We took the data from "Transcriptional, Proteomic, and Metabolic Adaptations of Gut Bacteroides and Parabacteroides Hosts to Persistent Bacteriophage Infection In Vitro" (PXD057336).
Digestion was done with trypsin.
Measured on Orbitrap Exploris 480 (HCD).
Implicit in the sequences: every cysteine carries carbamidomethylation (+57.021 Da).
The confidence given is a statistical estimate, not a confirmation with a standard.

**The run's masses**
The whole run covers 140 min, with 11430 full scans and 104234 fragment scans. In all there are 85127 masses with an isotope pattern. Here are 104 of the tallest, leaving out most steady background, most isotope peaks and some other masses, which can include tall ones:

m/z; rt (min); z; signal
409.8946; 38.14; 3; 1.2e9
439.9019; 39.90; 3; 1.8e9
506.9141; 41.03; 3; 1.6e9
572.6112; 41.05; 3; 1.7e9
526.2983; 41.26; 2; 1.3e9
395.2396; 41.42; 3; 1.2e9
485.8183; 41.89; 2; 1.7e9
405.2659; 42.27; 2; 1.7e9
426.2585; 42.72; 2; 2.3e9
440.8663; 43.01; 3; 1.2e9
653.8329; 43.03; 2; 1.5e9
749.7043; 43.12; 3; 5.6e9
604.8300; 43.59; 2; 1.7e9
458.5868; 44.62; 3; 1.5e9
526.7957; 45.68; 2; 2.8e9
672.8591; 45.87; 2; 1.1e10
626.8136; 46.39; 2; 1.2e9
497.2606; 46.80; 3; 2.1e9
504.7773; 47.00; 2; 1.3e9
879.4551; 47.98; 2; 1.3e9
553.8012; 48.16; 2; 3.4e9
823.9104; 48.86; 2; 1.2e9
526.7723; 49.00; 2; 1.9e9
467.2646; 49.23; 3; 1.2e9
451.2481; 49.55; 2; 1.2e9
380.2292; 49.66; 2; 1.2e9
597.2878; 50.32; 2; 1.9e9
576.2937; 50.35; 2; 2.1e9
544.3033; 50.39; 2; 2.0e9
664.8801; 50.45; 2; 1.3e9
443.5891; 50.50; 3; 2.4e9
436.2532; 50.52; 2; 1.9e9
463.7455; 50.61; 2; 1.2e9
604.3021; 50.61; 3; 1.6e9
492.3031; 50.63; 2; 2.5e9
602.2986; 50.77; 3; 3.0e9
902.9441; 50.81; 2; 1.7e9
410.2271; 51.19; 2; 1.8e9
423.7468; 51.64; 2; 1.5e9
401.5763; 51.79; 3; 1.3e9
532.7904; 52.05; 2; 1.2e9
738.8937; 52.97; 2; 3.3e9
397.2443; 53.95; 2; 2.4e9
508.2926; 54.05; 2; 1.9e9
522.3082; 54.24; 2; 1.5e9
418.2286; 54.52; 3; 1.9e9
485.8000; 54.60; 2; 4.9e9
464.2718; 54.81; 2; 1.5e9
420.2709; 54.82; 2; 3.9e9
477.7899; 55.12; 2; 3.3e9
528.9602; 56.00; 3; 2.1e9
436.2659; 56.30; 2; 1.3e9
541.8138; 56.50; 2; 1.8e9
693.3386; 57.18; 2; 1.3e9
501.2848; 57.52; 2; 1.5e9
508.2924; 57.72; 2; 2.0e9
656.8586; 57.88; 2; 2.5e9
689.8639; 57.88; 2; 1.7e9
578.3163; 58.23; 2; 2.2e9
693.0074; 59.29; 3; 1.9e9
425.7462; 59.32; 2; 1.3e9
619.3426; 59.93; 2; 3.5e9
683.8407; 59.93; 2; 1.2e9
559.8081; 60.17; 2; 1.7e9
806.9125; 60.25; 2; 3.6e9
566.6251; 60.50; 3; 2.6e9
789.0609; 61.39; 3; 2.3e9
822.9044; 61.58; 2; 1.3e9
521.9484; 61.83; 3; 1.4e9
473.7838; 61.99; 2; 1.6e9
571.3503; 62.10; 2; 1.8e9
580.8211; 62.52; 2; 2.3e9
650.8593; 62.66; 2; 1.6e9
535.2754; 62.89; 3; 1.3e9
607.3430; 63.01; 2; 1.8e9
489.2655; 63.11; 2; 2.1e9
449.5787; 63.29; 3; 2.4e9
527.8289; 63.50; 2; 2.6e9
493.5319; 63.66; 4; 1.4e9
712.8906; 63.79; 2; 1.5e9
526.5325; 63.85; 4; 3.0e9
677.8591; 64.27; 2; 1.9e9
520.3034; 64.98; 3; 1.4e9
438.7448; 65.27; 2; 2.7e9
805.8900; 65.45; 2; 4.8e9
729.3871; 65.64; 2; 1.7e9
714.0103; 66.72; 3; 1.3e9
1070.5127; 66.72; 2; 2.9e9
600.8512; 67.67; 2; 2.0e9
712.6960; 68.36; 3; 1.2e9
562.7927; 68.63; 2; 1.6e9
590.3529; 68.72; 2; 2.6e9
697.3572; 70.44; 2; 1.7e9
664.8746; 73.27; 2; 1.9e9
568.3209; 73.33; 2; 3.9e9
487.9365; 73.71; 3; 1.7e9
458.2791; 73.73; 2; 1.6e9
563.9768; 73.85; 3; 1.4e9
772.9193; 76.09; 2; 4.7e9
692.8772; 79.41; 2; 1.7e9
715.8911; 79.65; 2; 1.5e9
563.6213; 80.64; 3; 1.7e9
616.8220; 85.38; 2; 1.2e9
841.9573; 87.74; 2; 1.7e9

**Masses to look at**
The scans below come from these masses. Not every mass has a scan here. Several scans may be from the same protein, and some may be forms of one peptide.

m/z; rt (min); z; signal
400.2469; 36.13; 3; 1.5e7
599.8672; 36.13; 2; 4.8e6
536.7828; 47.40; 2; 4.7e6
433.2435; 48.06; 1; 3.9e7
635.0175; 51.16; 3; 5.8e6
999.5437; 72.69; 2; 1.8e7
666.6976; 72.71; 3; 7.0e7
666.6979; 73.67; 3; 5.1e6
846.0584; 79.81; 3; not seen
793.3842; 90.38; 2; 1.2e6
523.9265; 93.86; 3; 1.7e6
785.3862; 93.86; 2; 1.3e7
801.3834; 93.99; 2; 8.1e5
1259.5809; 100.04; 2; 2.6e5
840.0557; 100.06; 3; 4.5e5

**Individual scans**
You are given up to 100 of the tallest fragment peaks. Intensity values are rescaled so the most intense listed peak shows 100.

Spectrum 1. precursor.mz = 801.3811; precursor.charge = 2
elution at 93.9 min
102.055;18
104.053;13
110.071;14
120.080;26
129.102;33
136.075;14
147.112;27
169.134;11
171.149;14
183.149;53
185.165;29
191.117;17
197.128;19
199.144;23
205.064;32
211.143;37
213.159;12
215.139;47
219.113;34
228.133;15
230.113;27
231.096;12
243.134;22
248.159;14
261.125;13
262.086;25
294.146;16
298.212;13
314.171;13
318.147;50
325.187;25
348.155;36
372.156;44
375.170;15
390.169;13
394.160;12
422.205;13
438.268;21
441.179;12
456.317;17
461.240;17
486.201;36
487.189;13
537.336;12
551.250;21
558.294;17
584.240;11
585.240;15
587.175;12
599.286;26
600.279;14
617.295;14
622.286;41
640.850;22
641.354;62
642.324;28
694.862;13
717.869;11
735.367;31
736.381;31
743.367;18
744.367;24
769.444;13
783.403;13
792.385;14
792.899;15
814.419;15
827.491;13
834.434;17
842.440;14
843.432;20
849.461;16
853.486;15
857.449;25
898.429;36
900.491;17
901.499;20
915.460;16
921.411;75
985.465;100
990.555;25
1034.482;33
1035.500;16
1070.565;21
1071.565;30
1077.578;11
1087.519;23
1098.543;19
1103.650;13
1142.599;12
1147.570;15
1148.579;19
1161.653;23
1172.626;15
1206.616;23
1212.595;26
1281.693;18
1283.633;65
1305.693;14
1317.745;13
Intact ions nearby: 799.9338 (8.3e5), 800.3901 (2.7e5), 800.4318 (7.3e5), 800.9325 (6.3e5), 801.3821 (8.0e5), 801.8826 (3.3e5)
Rank 1: EIM[Oxidation]NLSYLAEQM[Oxidation]K [0.99]
Identified fragments: [(985.47, "y8"), (215.14, "a2"), (372.16, "b3-H2O"), (622.29, "y5"), (486.20, "b4-H2O"), (898.43, "y7"), (1034.48, "b9-NH3"), (129.10, "y1-H2O"), (735.37, "y6"), (147.11, "y1"), (599.29, "b5-H2O"), (1212.60, "y10"), (243.13, "b2"), (551.25, "y4"), (1098.54, "y9"), (102.06, "a1"), (834.43, "y7-CH4SO"), (294.15, "y2"), (375.17, "int(IM[Oxidation]N)"), (136.08, "Y immonium"), (617.30, "b5"), (792.39, "precursor-H2O^2"), (422.21, "y3"), (487.19, "b4-NH3"), (104.05, "M immonium"), (314.17, "int(LAE)"), (390.17, "b3")]

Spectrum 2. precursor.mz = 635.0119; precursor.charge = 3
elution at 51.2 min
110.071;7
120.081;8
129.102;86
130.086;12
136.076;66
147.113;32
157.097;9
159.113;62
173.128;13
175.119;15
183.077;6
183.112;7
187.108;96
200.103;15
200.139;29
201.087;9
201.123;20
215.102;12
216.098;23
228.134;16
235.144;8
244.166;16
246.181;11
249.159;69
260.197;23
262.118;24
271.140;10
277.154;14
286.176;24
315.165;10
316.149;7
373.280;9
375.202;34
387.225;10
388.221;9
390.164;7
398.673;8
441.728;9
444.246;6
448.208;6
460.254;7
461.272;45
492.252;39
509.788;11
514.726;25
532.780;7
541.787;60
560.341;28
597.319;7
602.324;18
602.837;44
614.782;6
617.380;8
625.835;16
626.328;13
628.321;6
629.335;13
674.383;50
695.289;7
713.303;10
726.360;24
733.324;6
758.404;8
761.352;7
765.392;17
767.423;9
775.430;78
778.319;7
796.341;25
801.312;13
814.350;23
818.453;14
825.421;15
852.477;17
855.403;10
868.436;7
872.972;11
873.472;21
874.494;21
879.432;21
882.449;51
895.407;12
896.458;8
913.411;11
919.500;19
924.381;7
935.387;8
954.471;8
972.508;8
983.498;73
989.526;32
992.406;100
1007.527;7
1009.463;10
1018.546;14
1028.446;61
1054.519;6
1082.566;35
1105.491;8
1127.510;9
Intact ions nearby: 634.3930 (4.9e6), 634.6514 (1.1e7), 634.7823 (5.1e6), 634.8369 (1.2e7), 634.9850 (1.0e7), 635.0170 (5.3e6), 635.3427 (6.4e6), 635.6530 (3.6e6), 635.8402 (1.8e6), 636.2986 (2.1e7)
Rank 1: AQAVKDALVKNYGIAADR [0.90]
Identified fragments: [(136.08, "Y immonium"), (989.53, "y9-H2O"), (879.43, "y8"), (602.32, "y6"), (765.39, "y7"), (852.48, "y16^2"), (200.10, "b2"), (175.12, "y1"), (271.14, "b3"), (767.42, "y14^2"), (1007.53, "y9"), (183.08, "b2-NH3")]
Likely also present: NLCHSTTVDVTNVSQVK, charge 3, m/z 634.65; its peaks: y1 147.11, b2 228.13, y2 246.18, y4 461.27, y5 560.34, y6 674.38, b6 713.30, y7 775.43, b7 814.35, y8 874.49, b9 1028.45, b10 1127.51

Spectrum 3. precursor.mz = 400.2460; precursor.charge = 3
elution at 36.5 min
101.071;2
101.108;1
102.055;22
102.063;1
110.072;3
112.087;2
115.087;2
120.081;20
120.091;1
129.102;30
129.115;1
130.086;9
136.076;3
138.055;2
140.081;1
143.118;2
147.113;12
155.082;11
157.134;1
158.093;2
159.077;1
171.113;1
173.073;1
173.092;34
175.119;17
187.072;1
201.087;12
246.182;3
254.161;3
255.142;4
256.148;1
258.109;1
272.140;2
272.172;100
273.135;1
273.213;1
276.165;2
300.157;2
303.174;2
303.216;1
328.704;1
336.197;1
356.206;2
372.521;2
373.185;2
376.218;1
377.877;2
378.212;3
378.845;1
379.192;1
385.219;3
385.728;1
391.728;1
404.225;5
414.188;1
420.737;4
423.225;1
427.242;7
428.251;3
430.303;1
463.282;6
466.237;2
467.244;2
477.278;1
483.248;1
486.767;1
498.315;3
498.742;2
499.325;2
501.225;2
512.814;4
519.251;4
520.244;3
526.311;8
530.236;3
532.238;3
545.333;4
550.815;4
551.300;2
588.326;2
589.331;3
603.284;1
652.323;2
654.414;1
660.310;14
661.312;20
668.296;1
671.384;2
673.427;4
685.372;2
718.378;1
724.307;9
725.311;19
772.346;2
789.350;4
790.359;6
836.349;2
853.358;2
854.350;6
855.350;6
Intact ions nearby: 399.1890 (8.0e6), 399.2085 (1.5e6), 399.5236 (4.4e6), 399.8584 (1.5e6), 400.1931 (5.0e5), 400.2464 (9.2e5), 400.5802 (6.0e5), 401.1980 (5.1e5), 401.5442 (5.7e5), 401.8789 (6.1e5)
Rank 1: RAQAVKDALVK [0.90]
Identified fragments: [(129.10, "y1-H2O"), (147.11, "y1"), (130.09, "y1-NH3"), (526.31, "b5"), (427.24, "b4"), (673.43, "y6"), (512.81, "y10-H2O^2"), (420.74, "b8^2"), (545.33, "y5"), (255.14, "b5-NH3^2"), (385.22, "b7^2"), (498.32, "a5"), (246.18, "y2"), (101.07, "Q immonium"), (356.21, "b3"), (112.09, "R-NH3 immonium"), (328.70, "y6-NH3^2"), (477.28, "b9^2"), (101.11, "K immonium"), (430.30, "y4"), (654.41, "b6"), (129.12, "a1"), (376.22, "b7-H2O^2")]

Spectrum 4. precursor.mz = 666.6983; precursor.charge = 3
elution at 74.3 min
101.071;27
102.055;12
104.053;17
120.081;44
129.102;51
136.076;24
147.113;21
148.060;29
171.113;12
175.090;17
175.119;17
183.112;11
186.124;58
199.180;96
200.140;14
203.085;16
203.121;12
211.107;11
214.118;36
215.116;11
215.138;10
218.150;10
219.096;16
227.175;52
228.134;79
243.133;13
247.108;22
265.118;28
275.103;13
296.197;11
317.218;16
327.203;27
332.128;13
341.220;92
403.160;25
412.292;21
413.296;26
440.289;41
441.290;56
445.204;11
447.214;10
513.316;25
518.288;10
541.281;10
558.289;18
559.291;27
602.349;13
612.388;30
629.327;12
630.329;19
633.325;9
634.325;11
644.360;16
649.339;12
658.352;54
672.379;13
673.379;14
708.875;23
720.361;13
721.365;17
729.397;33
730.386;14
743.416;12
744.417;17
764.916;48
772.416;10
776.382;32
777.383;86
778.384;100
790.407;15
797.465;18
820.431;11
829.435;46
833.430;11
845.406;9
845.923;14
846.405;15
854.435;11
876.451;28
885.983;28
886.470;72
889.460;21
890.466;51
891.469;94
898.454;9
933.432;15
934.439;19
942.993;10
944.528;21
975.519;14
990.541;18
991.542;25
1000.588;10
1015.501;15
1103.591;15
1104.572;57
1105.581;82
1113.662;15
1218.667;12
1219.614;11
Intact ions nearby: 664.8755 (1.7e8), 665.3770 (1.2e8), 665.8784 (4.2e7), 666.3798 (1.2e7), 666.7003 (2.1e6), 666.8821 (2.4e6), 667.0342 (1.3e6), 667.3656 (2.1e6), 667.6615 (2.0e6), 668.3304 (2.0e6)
Rank 1: LNIEAGGGVDKFGQPILNR [0.99]
Identified fragments: [(341.22, "b3"), (228.13, "b2"), (764.92, "y15^2"), (829.44, "y16^2"), (120.08, "F immonium"), (214.12, "int(GGV)"), (729.40, "y14^2"), (612.39, "y5"), (885.98, "y17^2"), (101.07, "Q immonium"), (944.53, "y8"), (797.47, "y7"), (175.12, "y1"), (790.41, "b16-NH3^2"), (200.14, "a2"), (672.38, "y12^2"), (102.06, "E immonium"), (211.11, "b2-NH3"), (820.43, "y16-H2O^2"), (942.99, "y18^2")]

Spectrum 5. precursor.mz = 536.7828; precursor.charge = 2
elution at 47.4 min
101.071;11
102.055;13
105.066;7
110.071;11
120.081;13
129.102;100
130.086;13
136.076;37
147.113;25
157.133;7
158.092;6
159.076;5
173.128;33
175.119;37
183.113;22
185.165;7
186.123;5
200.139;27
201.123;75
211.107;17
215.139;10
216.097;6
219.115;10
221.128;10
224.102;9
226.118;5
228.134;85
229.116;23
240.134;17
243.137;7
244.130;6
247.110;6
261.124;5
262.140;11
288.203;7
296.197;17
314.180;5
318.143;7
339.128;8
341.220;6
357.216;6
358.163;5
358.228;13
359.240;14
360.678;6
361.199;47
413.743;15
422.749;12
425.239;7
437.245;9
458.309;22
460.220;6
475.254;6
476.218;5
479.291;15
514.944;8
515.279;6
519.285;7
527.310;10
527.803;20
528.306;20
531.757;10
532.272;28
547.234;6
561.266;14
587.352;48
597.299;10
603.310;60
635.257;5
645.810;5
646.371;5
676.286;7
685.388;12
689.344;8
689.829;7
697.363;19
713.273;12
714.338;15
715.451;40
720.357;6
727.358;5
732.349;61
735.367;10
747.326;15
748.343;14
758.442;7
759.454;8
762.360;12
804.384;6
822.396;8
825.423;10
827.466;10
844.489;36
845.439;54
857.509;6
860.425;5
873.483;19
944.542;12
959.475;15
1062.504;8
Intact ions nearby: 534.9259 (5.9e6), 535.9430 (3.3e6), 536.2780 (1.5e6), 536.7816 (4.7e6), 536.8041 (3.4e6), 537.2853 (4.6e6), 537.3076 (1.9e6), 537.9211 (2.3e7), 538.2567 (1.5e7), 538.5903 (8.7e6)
Rank 1: LNIEAGGGVDK [0.99]
Identified fragments: [(129.10, "y1-H2O"), (228.13, "b2"), (732.35, "y8"), (603.31, "y7"), (845.44, "y9"), (532.27, "y6"), (200.14, "a2"), (147.11, "y1"), (211.11, "b2-NH3"), (714.34, "y8-H2O"), (959.48, "y10"), (102.06, "E immonium"), (130.09, "y1-NH3"), (262.14, "y2"), (475.25, "y5"), (341.22, "b3"), (244.13, "y2-H2O"), (358.16, "y8-NH3^2")]

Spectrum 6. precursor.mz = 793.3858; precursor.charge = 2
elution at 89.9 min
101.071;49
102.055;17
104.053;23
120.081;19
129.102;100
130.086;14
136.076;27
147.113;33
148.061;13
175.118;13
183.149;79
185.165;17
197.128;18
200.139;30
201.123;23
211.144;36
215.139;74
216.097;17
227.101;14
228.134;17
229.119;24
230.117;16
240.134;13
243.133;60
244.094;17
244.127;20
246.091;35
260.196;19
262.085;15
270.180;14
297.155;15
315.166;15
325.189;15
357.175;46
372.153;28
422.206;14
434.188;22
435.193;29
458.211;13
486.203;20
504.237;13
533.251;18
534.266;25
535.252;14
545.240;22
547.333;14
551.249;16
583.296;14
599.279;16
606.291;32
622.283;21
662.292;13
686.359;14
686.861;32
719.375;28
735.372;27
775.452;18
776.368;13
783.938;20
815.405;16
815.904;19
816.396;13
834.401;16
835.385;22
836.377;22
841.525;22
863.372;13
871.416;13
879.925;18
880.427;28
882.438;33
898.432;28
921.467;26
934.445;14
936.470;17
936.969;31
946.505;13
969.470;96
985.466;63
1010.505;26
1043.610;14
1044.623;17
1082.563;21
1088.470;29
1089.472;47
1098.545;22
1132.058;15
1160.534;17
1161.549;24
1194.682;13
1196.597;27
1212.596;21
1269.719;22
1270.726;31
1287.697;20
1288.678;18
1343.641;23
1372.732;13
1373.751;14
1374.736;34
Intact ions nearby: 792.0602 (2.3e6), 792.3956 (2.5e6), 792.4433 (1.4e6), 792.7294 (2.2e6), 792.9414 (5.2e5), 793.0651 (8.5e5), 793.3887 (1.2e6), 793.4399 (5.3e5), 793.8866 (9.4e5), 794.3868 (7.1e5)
Against scan 1, the neutral mass is about 15.99 Da lighter. The peaks in common include scan 1's y3, y4, y5, y6, y7, y8, y9 and y10.
Rank 1: EIMNLSYLAEQM[Oxidation]K [0.65] or EIM[Oxidation]NLSYLAEQMK [0.30]
Identified fragments for the first candidate: [(129.10, "y1-H2O"), (215.14, "a2"), (985.47, "y8"), (243.13, "b2"), (101.07, "Q immonium"), (147.11, "y1"), (880.43, "y7-H2O"), (898.43, "y7"), (735.37, "y6"), (136.08, "Y immonium"), (921.47, "y8-CH4SO"), (104.05, "M immonium"), (1343.64, "y11"), (1098.55, "y9"), (622.28, "y5"), (1212.60, "y10"), (102.06, "a1"), (551.25, "y4"), (315.17, "int(NLS)"), (297.16, "int(NLS-H2O)"), (130.09, "y1-NH3"), (422.21, "y3"), (583.30, "b5-H2O")]

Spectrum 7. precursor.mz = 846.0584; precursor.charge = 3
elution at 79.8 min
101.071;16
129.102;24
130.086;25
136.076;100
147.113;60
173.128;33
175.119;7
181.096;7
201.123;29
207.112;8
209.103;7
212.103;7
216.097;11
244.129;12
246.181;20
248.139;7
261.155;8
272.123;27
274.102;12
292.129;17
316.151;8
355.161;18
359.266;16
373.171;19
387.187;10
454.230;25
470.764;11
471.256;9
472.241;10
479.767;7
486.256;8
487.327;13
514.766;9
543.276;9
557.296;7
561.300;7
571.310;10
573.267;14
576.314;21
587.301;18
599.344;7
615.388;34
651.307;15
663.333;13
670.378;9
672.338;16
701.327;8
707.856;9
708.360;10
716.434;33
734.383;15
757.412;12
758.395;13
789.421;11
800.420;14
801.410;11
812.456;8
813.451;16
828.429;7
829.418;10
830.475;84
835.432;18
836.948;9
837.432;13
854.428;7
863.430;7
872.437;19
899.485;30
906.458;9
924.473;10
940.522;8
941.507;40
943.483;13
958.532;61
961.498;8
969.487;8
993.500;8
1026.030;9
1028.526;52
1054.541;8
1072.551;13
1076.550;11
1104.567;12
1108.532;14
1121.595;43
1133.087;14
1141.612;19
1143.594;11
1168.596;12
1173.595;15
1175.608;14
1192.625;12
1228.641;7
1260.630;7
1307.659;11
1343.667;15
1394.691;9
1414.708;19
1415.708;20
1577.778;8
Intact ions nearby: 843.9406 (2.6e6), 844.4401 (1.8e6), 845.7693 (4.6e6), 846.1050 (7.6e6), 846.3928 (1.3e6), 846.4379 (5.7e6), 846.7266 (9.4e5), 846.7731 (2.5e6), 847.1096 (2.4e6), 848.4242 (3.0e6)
Rank 1: QFPNATYTVN[Deamidated]GYADSATGTPAFNK [0.65] or Q[Deamidated]FPNATYTVNGYADSATGTPAFNK [0.15] or QFPN[Deamidated]ATYTVNGYADSATGTPAFNK [0.10]
Identified fragments for the first candidate: [(136.08, "Y immonium"), (147.11, "y1"), (130.09, "y1-NH3"), (129.10, "y1-H2O"), (576.31, "y5"), (835.43, "y8"), (101.07, "a1"), (734.38, "y7"), (1108.53, "y11"), (244.13, "y2-NH3"), (993.50, "y10"), (261.16, "y2"), (248.14, "a2")]

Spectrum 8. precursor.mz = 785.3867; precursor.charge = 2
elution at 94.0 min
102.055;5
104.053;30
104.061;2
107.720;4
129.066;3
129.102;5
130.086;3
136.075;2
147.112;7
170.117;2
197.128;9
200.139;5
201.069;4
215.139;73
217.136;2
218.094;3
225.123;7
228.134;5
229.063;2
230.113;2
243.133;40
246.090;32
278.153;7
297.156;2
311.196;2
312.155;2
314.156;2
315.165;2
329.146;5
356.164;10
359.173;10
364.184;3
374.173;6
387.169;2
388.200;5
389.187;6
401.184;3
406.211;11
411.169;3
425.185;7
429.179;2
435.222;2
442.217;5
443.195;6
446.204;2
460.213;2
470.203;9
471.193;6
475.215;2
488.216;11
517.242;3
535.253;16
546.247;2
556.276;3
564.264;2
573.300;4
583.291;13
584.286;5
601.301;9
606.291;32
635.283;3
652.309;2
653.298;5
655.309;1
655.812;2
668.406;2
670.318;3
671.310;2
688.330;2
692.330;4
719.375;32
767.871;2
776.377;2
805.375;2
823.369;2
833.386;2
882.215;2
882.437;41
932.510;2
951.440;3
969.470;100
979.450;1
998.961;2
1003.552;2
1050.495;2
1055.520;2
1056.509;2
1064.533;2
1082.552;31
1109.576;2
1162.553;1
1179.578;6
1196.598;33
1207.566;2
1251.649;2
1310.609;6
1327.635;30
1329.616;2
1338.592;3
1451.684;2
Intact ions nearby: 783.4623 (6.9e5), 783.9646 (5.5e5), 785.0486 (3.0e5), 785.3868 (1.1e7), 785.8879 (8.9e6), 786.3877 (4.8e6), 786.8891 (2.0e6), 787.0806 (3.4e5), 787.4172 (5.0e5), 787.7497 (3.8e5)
Rank 1: EIMNLSYLAEQMK [0.99]
Identified fragments: [(969.47, "y8"), (215.14, "a2"), (882.44, "y7"), (243.13, "b2"), (1196.60, "y10"), (246.09, "int(MN)"), (719.38, "y6"), (606.29, "y5"), (1082.55, "y9"), (104.05, "M immonium"), (1327.64, "y11"), (535.25, "y4"), (583.29, "b5-H2O"), (406.21, "y3"), (488.22, "b4"), (356.16, "b3-H2O"), (359.17, "int(IMN)"), (470.20, "b4-H2O"), (601.30, "b5"), (278.15, "y2"), (147.11, "y1"), (225.12, "b2-H2O"), (471.19, "b4-NH3"), (1179.58, "y10-NH3"), (374.17, "b3"), (389.19, "y3-NH3"), (1310.61, "y11-NH3"), (200.14, "int(NL-CO)"), (102.06, "a1"), (228.13, "int(NL)"), (388.20, "y3-H2O"), (329.15, "int(AEQ)"), (129.10, "y1-H2O"), (218.09, "int(MN-CO)"), (130.09, "y1-NH3"), (517.24, "y4-H2O"), (670.32, "b6-H2O"), (364.18, "int(LSY)"), (833.39, "b7-H2O"), (655.81, "y11-NH3^2"), (671.31, "b6-NH3"), (1064.53, "y9-H2O"), (776.38, "precursor-H2O^2"), (297.16, "int(NLS-H2O)"), (435.22, "int(SYLA)"), (136.08, "Y immonium"), (446.20, "int(MNLS)"), (688.33, "b6"), (315.17, "int(NLS)")]

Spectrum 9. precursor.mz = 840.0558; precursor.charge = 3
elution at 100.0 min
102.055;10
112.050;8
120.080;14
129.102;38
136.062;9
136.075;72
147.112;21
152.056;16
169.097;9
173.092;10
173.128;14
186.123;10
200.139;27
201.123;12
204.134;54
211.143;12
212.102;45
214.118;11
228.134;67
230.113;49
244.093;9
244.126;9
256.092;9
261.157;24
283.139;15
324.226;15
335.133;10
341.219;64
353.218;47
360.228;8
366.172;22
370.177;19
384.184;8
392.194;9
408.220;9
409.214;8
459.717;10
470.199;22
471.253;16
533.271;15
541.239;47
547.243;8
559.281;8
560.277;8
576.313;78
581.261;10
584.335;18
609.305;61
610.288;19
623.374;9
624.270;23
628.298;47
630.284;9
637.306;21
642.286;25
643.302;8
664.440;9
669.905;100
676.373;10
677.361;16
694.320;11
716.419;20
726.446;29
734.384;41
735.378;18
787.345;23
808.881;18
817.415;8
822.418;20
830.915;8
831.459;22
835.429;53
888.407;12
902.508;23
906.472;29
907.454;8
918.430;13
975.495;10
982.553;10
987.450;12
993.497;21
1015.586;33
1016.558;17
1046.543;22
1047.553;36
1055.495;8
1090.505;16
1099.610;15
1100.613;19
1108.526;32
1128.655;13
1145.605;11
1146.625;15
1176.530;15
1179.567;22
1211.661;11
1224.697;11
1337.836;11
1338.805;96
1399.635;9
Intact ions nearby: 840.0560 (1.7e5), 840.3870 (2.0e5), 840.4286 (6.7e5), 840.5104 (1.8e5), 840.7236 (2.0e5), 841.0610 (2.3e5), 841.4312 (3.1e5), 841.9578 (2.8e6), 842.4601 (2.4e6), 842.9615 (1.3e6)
Rank 1: [Gln->pyro-Glu]-QFPNATYTVNGYADSATGTPAFNK [0.99]
Identified fragments: [(576.31, "y5"), (136.08, "Y immonium"), (835.43, "y8"), (230.11, "int(ATG)"), (541.24, "b5"), (212.10, "int(ATG-H2O)"), (734.38, "y7"), (129.10, "y1-H2O"), (1108.53, "y11"), (906.47, "y9"), (642.29, "b6"), (261.16, "y2"), (624.27, "b6-H2O"), (787.35, "b7-H2O"), (1179.57, "y12"), (470.20, "b4"), (993.50, "y10"), (147.11, "y1"), (677.36, "y6"), (1090.51, "y11-H2O"), (283.14, "int(PNA)"), (1176.53, "b11"), (120.08, "F immonium"), (987.45, "b9-H2O"), (335.13, "int(NGY)"), (975.50, "y10-H2O"), (1399.64, "y14"), (408.22, "y3"), (244.13, "y2-NH3"), (559.28, "y5-NH3"), (817.42, "y8-H2O"), (384.18, "int(PNAT)"), (409.21, "y8-H2O^2")]

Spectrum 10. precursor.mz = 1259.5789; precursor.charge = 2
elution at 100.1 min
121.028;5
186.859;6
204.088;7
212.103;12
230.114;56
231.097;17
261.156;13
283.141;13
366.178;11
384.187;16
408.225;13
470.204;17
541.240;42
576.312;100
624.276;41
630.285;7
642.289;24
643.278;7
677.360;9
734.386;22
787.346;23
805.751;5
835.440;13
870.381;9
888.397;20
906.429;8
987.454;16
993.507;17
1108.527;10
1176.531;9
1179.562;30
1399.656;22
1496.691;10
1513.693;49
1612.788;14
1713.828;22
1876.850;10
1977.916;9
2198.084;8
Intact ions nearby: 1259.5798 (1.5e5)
Same neutral mass as scan 9, in a different charge state and at about the same time. Recurring here: scan 9's y5, y6, y7, y8, y10, y11, y12 and y14.
Rank 1: [Gln->pyro-Glu]-QFPNATYTVNGYADSATGTPAFNK [0.99]
Identified fragments: [(576.31, "y5"), (230.11, "int(ATG)"), (1513.69, "y15"), (541.24, "b5"), (624.28, "b6-H2O"), (1179.56, "y12"), (642.29, "b6"), (787.35, "b7-H2O"), (1713.83, "y17"), (734.39, "y7"), (1399.66, "y14"), (888.40, "b8-H2O"), (470.20, "b4"), (993.51, "y10"), (987.45, "b9-H2O"), (384.19, "int(PNAT)"), (261.16, "y2"), (283.14, "int(PNA)"), (408.23, "y3"), (835.44, "y8"), (212.10, "int(PN)"), (1108.53, "y11"), (1876.85, "y18"), (1176.53, "b11"), (677.36, "y6"), (1977.92, "y19")]

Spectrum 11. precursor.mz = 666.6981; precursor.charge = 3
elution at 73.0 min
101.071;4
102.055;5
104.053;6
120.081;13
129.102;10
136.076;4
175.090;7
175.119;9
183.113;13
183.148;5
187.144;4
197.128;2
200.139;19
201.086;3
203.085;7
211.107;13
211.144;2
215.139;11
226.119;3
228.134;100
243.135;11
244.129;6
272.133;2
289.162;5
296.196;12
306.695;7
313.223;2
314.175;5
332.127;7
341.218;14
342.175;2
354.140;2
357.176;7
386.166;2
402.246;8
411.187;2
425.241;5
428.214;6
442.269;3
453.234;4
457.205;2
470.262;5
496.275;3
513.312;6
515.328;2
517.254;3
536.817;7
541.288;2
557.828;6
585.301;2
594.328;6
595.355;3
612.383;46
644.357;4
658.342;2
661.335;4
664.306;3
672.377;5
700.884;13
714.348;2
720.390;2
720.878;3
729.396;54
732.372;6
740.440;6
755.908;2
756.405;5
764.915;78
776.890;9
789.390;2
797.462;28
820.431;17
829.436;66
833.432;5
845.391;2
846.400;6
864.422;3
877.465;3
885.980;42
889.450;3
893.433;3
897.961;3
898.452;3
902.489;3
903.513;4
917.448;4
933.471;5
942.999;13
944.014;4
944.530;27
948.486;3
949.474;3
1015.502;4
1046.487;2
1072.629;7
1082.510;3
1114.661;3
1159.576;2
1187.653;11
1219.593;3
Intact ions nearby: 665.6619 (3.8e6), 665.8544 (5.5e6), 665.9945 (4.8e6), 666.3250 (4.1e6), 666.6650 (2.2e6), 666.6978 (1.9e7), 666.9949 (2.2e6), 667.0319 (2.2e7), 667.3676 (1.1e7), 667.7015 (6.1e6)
Same precursor as scan 4. The peaks in common include that scan's y7, y8, y12^2, y14^2, y15^2, y16^2, y17^2 and y18^2.
Rank 1: LNIEAGGGVDKFGQPILNR [0.99]
Identified fragments: [(228.13, "b2"), (764.92, "y15^2"), (829.44, "y16^2"), (729.40, "y14^2"), (612.38, "y5"), (885.98, "y17^2"), (797.46, "y7"), (944.53, "y8"), (200.14, "a2"), (820.43, "y16-H2O^2"), (341.22, "b3"), (943.00, "y18^2"), (211.11, "b2-NH3"), (120.08, "F immonium"), (700.88, "y13^2"), (1187.65, "y10"), (243.14, "int(IE)"), (215.14, "int(IE-CO)"), (175.12, "y1"), (402.25, "y3"), (536.82, "y9^2"), (306.70, "y5^2"), (1072.63, "y9"), (357.18, "int(NIE)"), (594.33, "y10^2"), (244.13, "int(DK)"), (428.21, "int(NIEA)"), (740.44, "y6"), (183.15, "int(PI-CO)"), (672.38, "y12^2"), (289.16, "y2"), (102.06, "E immonium"), (756.41, "y15-NH3^2"), (470.26, "b4"), (101.07, "Q immonium"), (453.23, "b4-NH3"), (226.12, "int(QP)"), (595.36, "y5-NH3"), (877.47, "y17-NH3^2"), (720.88, "y14-NH3^2"), (201.09, "int(EA)"), (442.27, "a4"), (211.14, "int(PI)"), (515.33, "y4"), (272.13, "y2-NH3"), (313.22, "a3"), (720.39, "y14-H2O^2"), (755.91, "y15-H2O^2")]

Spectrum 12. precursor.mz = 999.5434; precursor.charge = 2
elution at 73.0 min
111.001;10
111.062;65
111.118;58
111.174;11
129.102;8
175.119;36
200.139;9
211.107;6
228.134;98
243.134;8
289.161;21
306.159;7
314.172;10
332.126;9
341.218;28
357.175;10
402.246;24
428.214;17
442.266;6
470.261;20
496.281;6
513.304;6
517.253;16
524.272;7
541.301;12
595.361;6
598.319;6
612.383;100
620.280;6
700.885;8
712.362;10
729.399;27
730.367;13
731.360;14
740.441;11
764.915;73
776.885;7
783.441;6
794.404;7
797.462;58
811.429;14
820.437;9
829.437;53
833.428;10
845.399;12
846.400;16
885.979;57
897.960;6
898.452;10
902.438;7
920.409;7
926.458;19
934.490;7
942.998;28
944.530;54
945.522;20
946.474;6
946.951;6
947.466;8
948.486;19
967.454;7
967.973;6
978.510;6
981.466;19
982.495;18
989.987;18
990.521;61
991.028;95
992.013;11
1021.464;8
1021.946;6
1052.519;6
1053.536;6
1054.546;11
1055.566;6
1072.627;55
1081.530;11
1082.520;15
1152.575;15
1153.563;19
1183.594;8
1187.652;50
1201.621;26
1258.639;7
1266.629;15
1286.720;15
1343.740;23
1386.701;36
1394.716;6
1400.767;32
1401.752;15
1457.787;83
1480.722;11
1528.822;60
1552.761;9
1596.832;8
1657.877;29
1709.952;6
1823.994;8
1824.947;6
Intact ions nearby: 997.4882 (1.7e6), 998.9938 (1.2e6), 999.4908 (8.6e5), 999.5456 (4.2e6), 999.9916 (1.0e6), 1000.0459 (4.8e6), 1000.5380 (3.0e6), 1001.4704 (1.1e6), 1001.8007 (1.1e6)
The same neutral mass as scan 11, at another charge and at about the same time. Shared peaks include scan 11's y9, y10, y13^2, y14^2, y15^2, y16^2, y17^2 and y18^2.
Rank 1: LNIEAGGGVDKFGQPILNR [0.99]
Identified fragments: [(612.38, "y5"), (228.13, "b2"), (991.03, "precursor-NH3^2"), (1457.79, "y14"), (764.92, "y15^2"), (1528.82, "y15"), (797.46, "y7"), (885.98, "y17^2"), (1072.63, "y9"), (944.53, "y8"), (829.44, "y16^2"), (1187.65, "y10"), (1386.70, "b14"), (175.12, "y1"), (1400.77, "y13"), (1657.88, "y16"), (943.00, "y18^2"), (341.22, "b3"), (729.40, "y14^2"), (1201.62, "b12"), (402.25, "y3"), (1343.74, "y12"), (289.16, "y2"), (470.26, "b4"), (926.46, "b10"), (428.21, "int(NIEA)"), (1286.72, "y11"), (811.43, "b9"), (541.30, "b5"), (1054.55, "b11"), (740.44, "y6"), (712.36, "b8"), (314.17, "int(IEA)"), (357.18, "int(NIE)"), (820.44, "y16-H2O^2"), (200.14, "a2"), (243.13, "int(IE)"), (1596.83, "b16"), (700.89, "y13^2"), (794.40, "b9-NH3"), (1258.64, "b13"), (524.27, "b5-NH3"), (934.49, "y18-NH3^2"), (211.11, "b2-NH3"), (598.32, "b6"), (783.44, "a9"), (442.27, "a4"), (513.30, "a5"), (595.36, "y5-NH3")]

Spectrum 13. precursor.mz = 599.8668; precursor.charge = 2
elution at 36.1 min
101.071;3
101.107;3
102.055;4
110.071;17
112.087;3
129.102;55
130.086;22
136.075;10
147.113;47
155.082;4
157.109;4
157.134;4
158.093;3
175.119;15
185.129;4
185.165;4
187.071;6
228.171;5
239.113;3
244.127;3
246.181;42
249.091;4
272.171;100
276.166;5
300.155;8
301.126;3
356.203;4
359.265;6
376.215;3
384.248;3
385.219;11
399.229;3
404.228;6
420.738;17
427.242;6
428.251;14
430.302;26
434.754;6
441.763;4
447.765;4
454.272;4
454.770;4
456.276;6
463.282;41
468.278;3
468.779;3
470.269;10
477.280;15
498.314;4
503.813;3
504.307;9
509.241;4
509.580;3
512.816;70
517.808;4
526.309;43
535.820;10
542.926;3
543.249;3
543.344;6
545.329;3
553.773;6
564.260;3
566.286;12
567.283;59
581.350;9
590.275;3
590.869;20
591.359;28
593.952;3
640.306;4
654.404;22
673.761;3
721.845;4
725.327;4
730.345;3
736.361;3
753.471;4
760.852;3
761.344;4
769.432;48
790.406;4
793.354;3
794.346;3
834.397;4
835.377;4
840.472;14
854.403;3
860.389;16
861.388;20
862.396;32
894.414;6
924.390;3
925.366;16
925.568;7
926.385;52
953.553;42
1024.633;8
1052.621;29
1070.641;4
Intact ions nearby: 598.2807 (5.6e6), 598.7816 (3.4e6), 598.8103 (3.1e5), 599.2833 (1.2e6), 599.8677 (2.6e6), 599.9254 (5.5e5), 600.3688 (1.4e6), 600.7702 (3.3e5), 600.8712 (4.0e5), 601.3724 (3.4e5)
Same neutral mass as scan 3, in a different charge state and at about the same time. Recurring here: scan 3's b6, b7^2, b8^2, b9^2, y1, y2, y4 and y5.
Rank 1: RAQAVKDALVK [0.99]
Identified fragments: [(512.82, "y10-H2O^2"), (129.10, "y1-H2O"), (769.43, "b7"), (147.11, "y1"), (526.31, "b5"), (246.18, "y2"), (953.55, "b9"), (1052.62, "b10"), (591.36, "precursor-NH3^2"), (430.30, "y4"), (130.09, "y1-NH3"), (654.40, "b6"), (420.74, "b8^2"), (477.28, "b9^2"), (428.25, "int(KDAL)"), (840.47, "b8"), (385.22, "b7^2"), (1024.63, "a10"), (300.16, "int(DAL)"), (359.27, "y3"), (427.24, "b4"), (187.07, "int(DA)"), (228.17, "y2-H2O"), (185.13, "int(AL)"), (356.20, "b3"), (498.31, "a5"), (157.13, "int(AL-CO)"), (517.81, "b10-H2O^2"), (545.33, "y5"), (101.07, "Q immonium"), (112.09, "R-NH3 immonium"), (376.22, "b7-H2O^2"), (468.78, "b9-H2O^2 isotope"), (468.28, "b9-H2O^2"), (244.13, "int(KD)"), (101.11, "K immonium")]

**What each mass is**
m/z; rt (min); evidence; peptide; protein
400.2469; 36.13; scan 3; RAQAVKDALVK; OmpA family protein (A0A3E4KPP8)
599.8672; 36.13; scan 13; RAQAVKDALVK; OmpA family protein (A0A3E4KPP8)
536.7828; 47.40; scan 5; LNIEAGGGVDK; OmpA family protein (A0A3E4KPP8)
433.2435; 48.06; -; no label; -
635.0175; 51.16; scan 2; AQAVKDALVKNYGIAADR; OmpA family protein (A0A3E4KPP8)
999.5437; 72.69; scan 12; LNIEAGGGVDKFGQPILNR; OmpA family protein (A0A3E4KPP8)
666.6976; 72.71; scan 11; LNIEAGGGVDKFGQPILNR; OmpA family protein (A0A3E4KPP8)
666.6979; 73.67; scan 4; LNIEAGGGVDKFGQPILNR; OmpA family protein (A0A3E4KPP8)
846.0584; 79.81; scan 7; QFPNATYTVN[Deamidated]GYADSATGTPAFNK (uncertain); OmpA family protein (A0A3E4KPP8)
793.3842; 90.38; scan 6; EIMNLSYLAEQM[Oxidation]K (site uncertain); OmpA family protein (A0A3E4KPP8)
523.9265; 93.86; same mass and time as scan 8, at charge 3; EIMNLSYLAEQMK; OmpA family protein (A0A3E4KPP8)
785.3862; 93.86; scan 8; EIMNLSYLAEQMK; OmpA family protein (A0A3E4KPP8)
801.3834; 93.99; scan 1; EIM[Oxidation]NLSYLAEQM[Oxidation]K; OmpA family protein (A0A3E4KPP8)
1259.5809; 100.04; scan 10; [Gln->pyro-Glu]-QFPNATYTVNGYADSATGTPAFNK; OmpA family protein (A0A3E4KPP8)
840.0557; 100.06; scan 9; [Gln->pyro-Glu]-QFPNATYTVNGYADSATGTPAFNK; OmpA family protein (A0A3E4KPP8)

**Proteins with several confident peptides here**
- Scans 1, 2, 3, 4, 5, 6, 7, 8, 9, 10, 11, 12 and 13: 6 peptides of OmpA family protein (DWX27_21655, A0A3E4KPP8, Bacteroides intestinalis). These scans cover residues 310-346 and 352-389 of its 397 residues.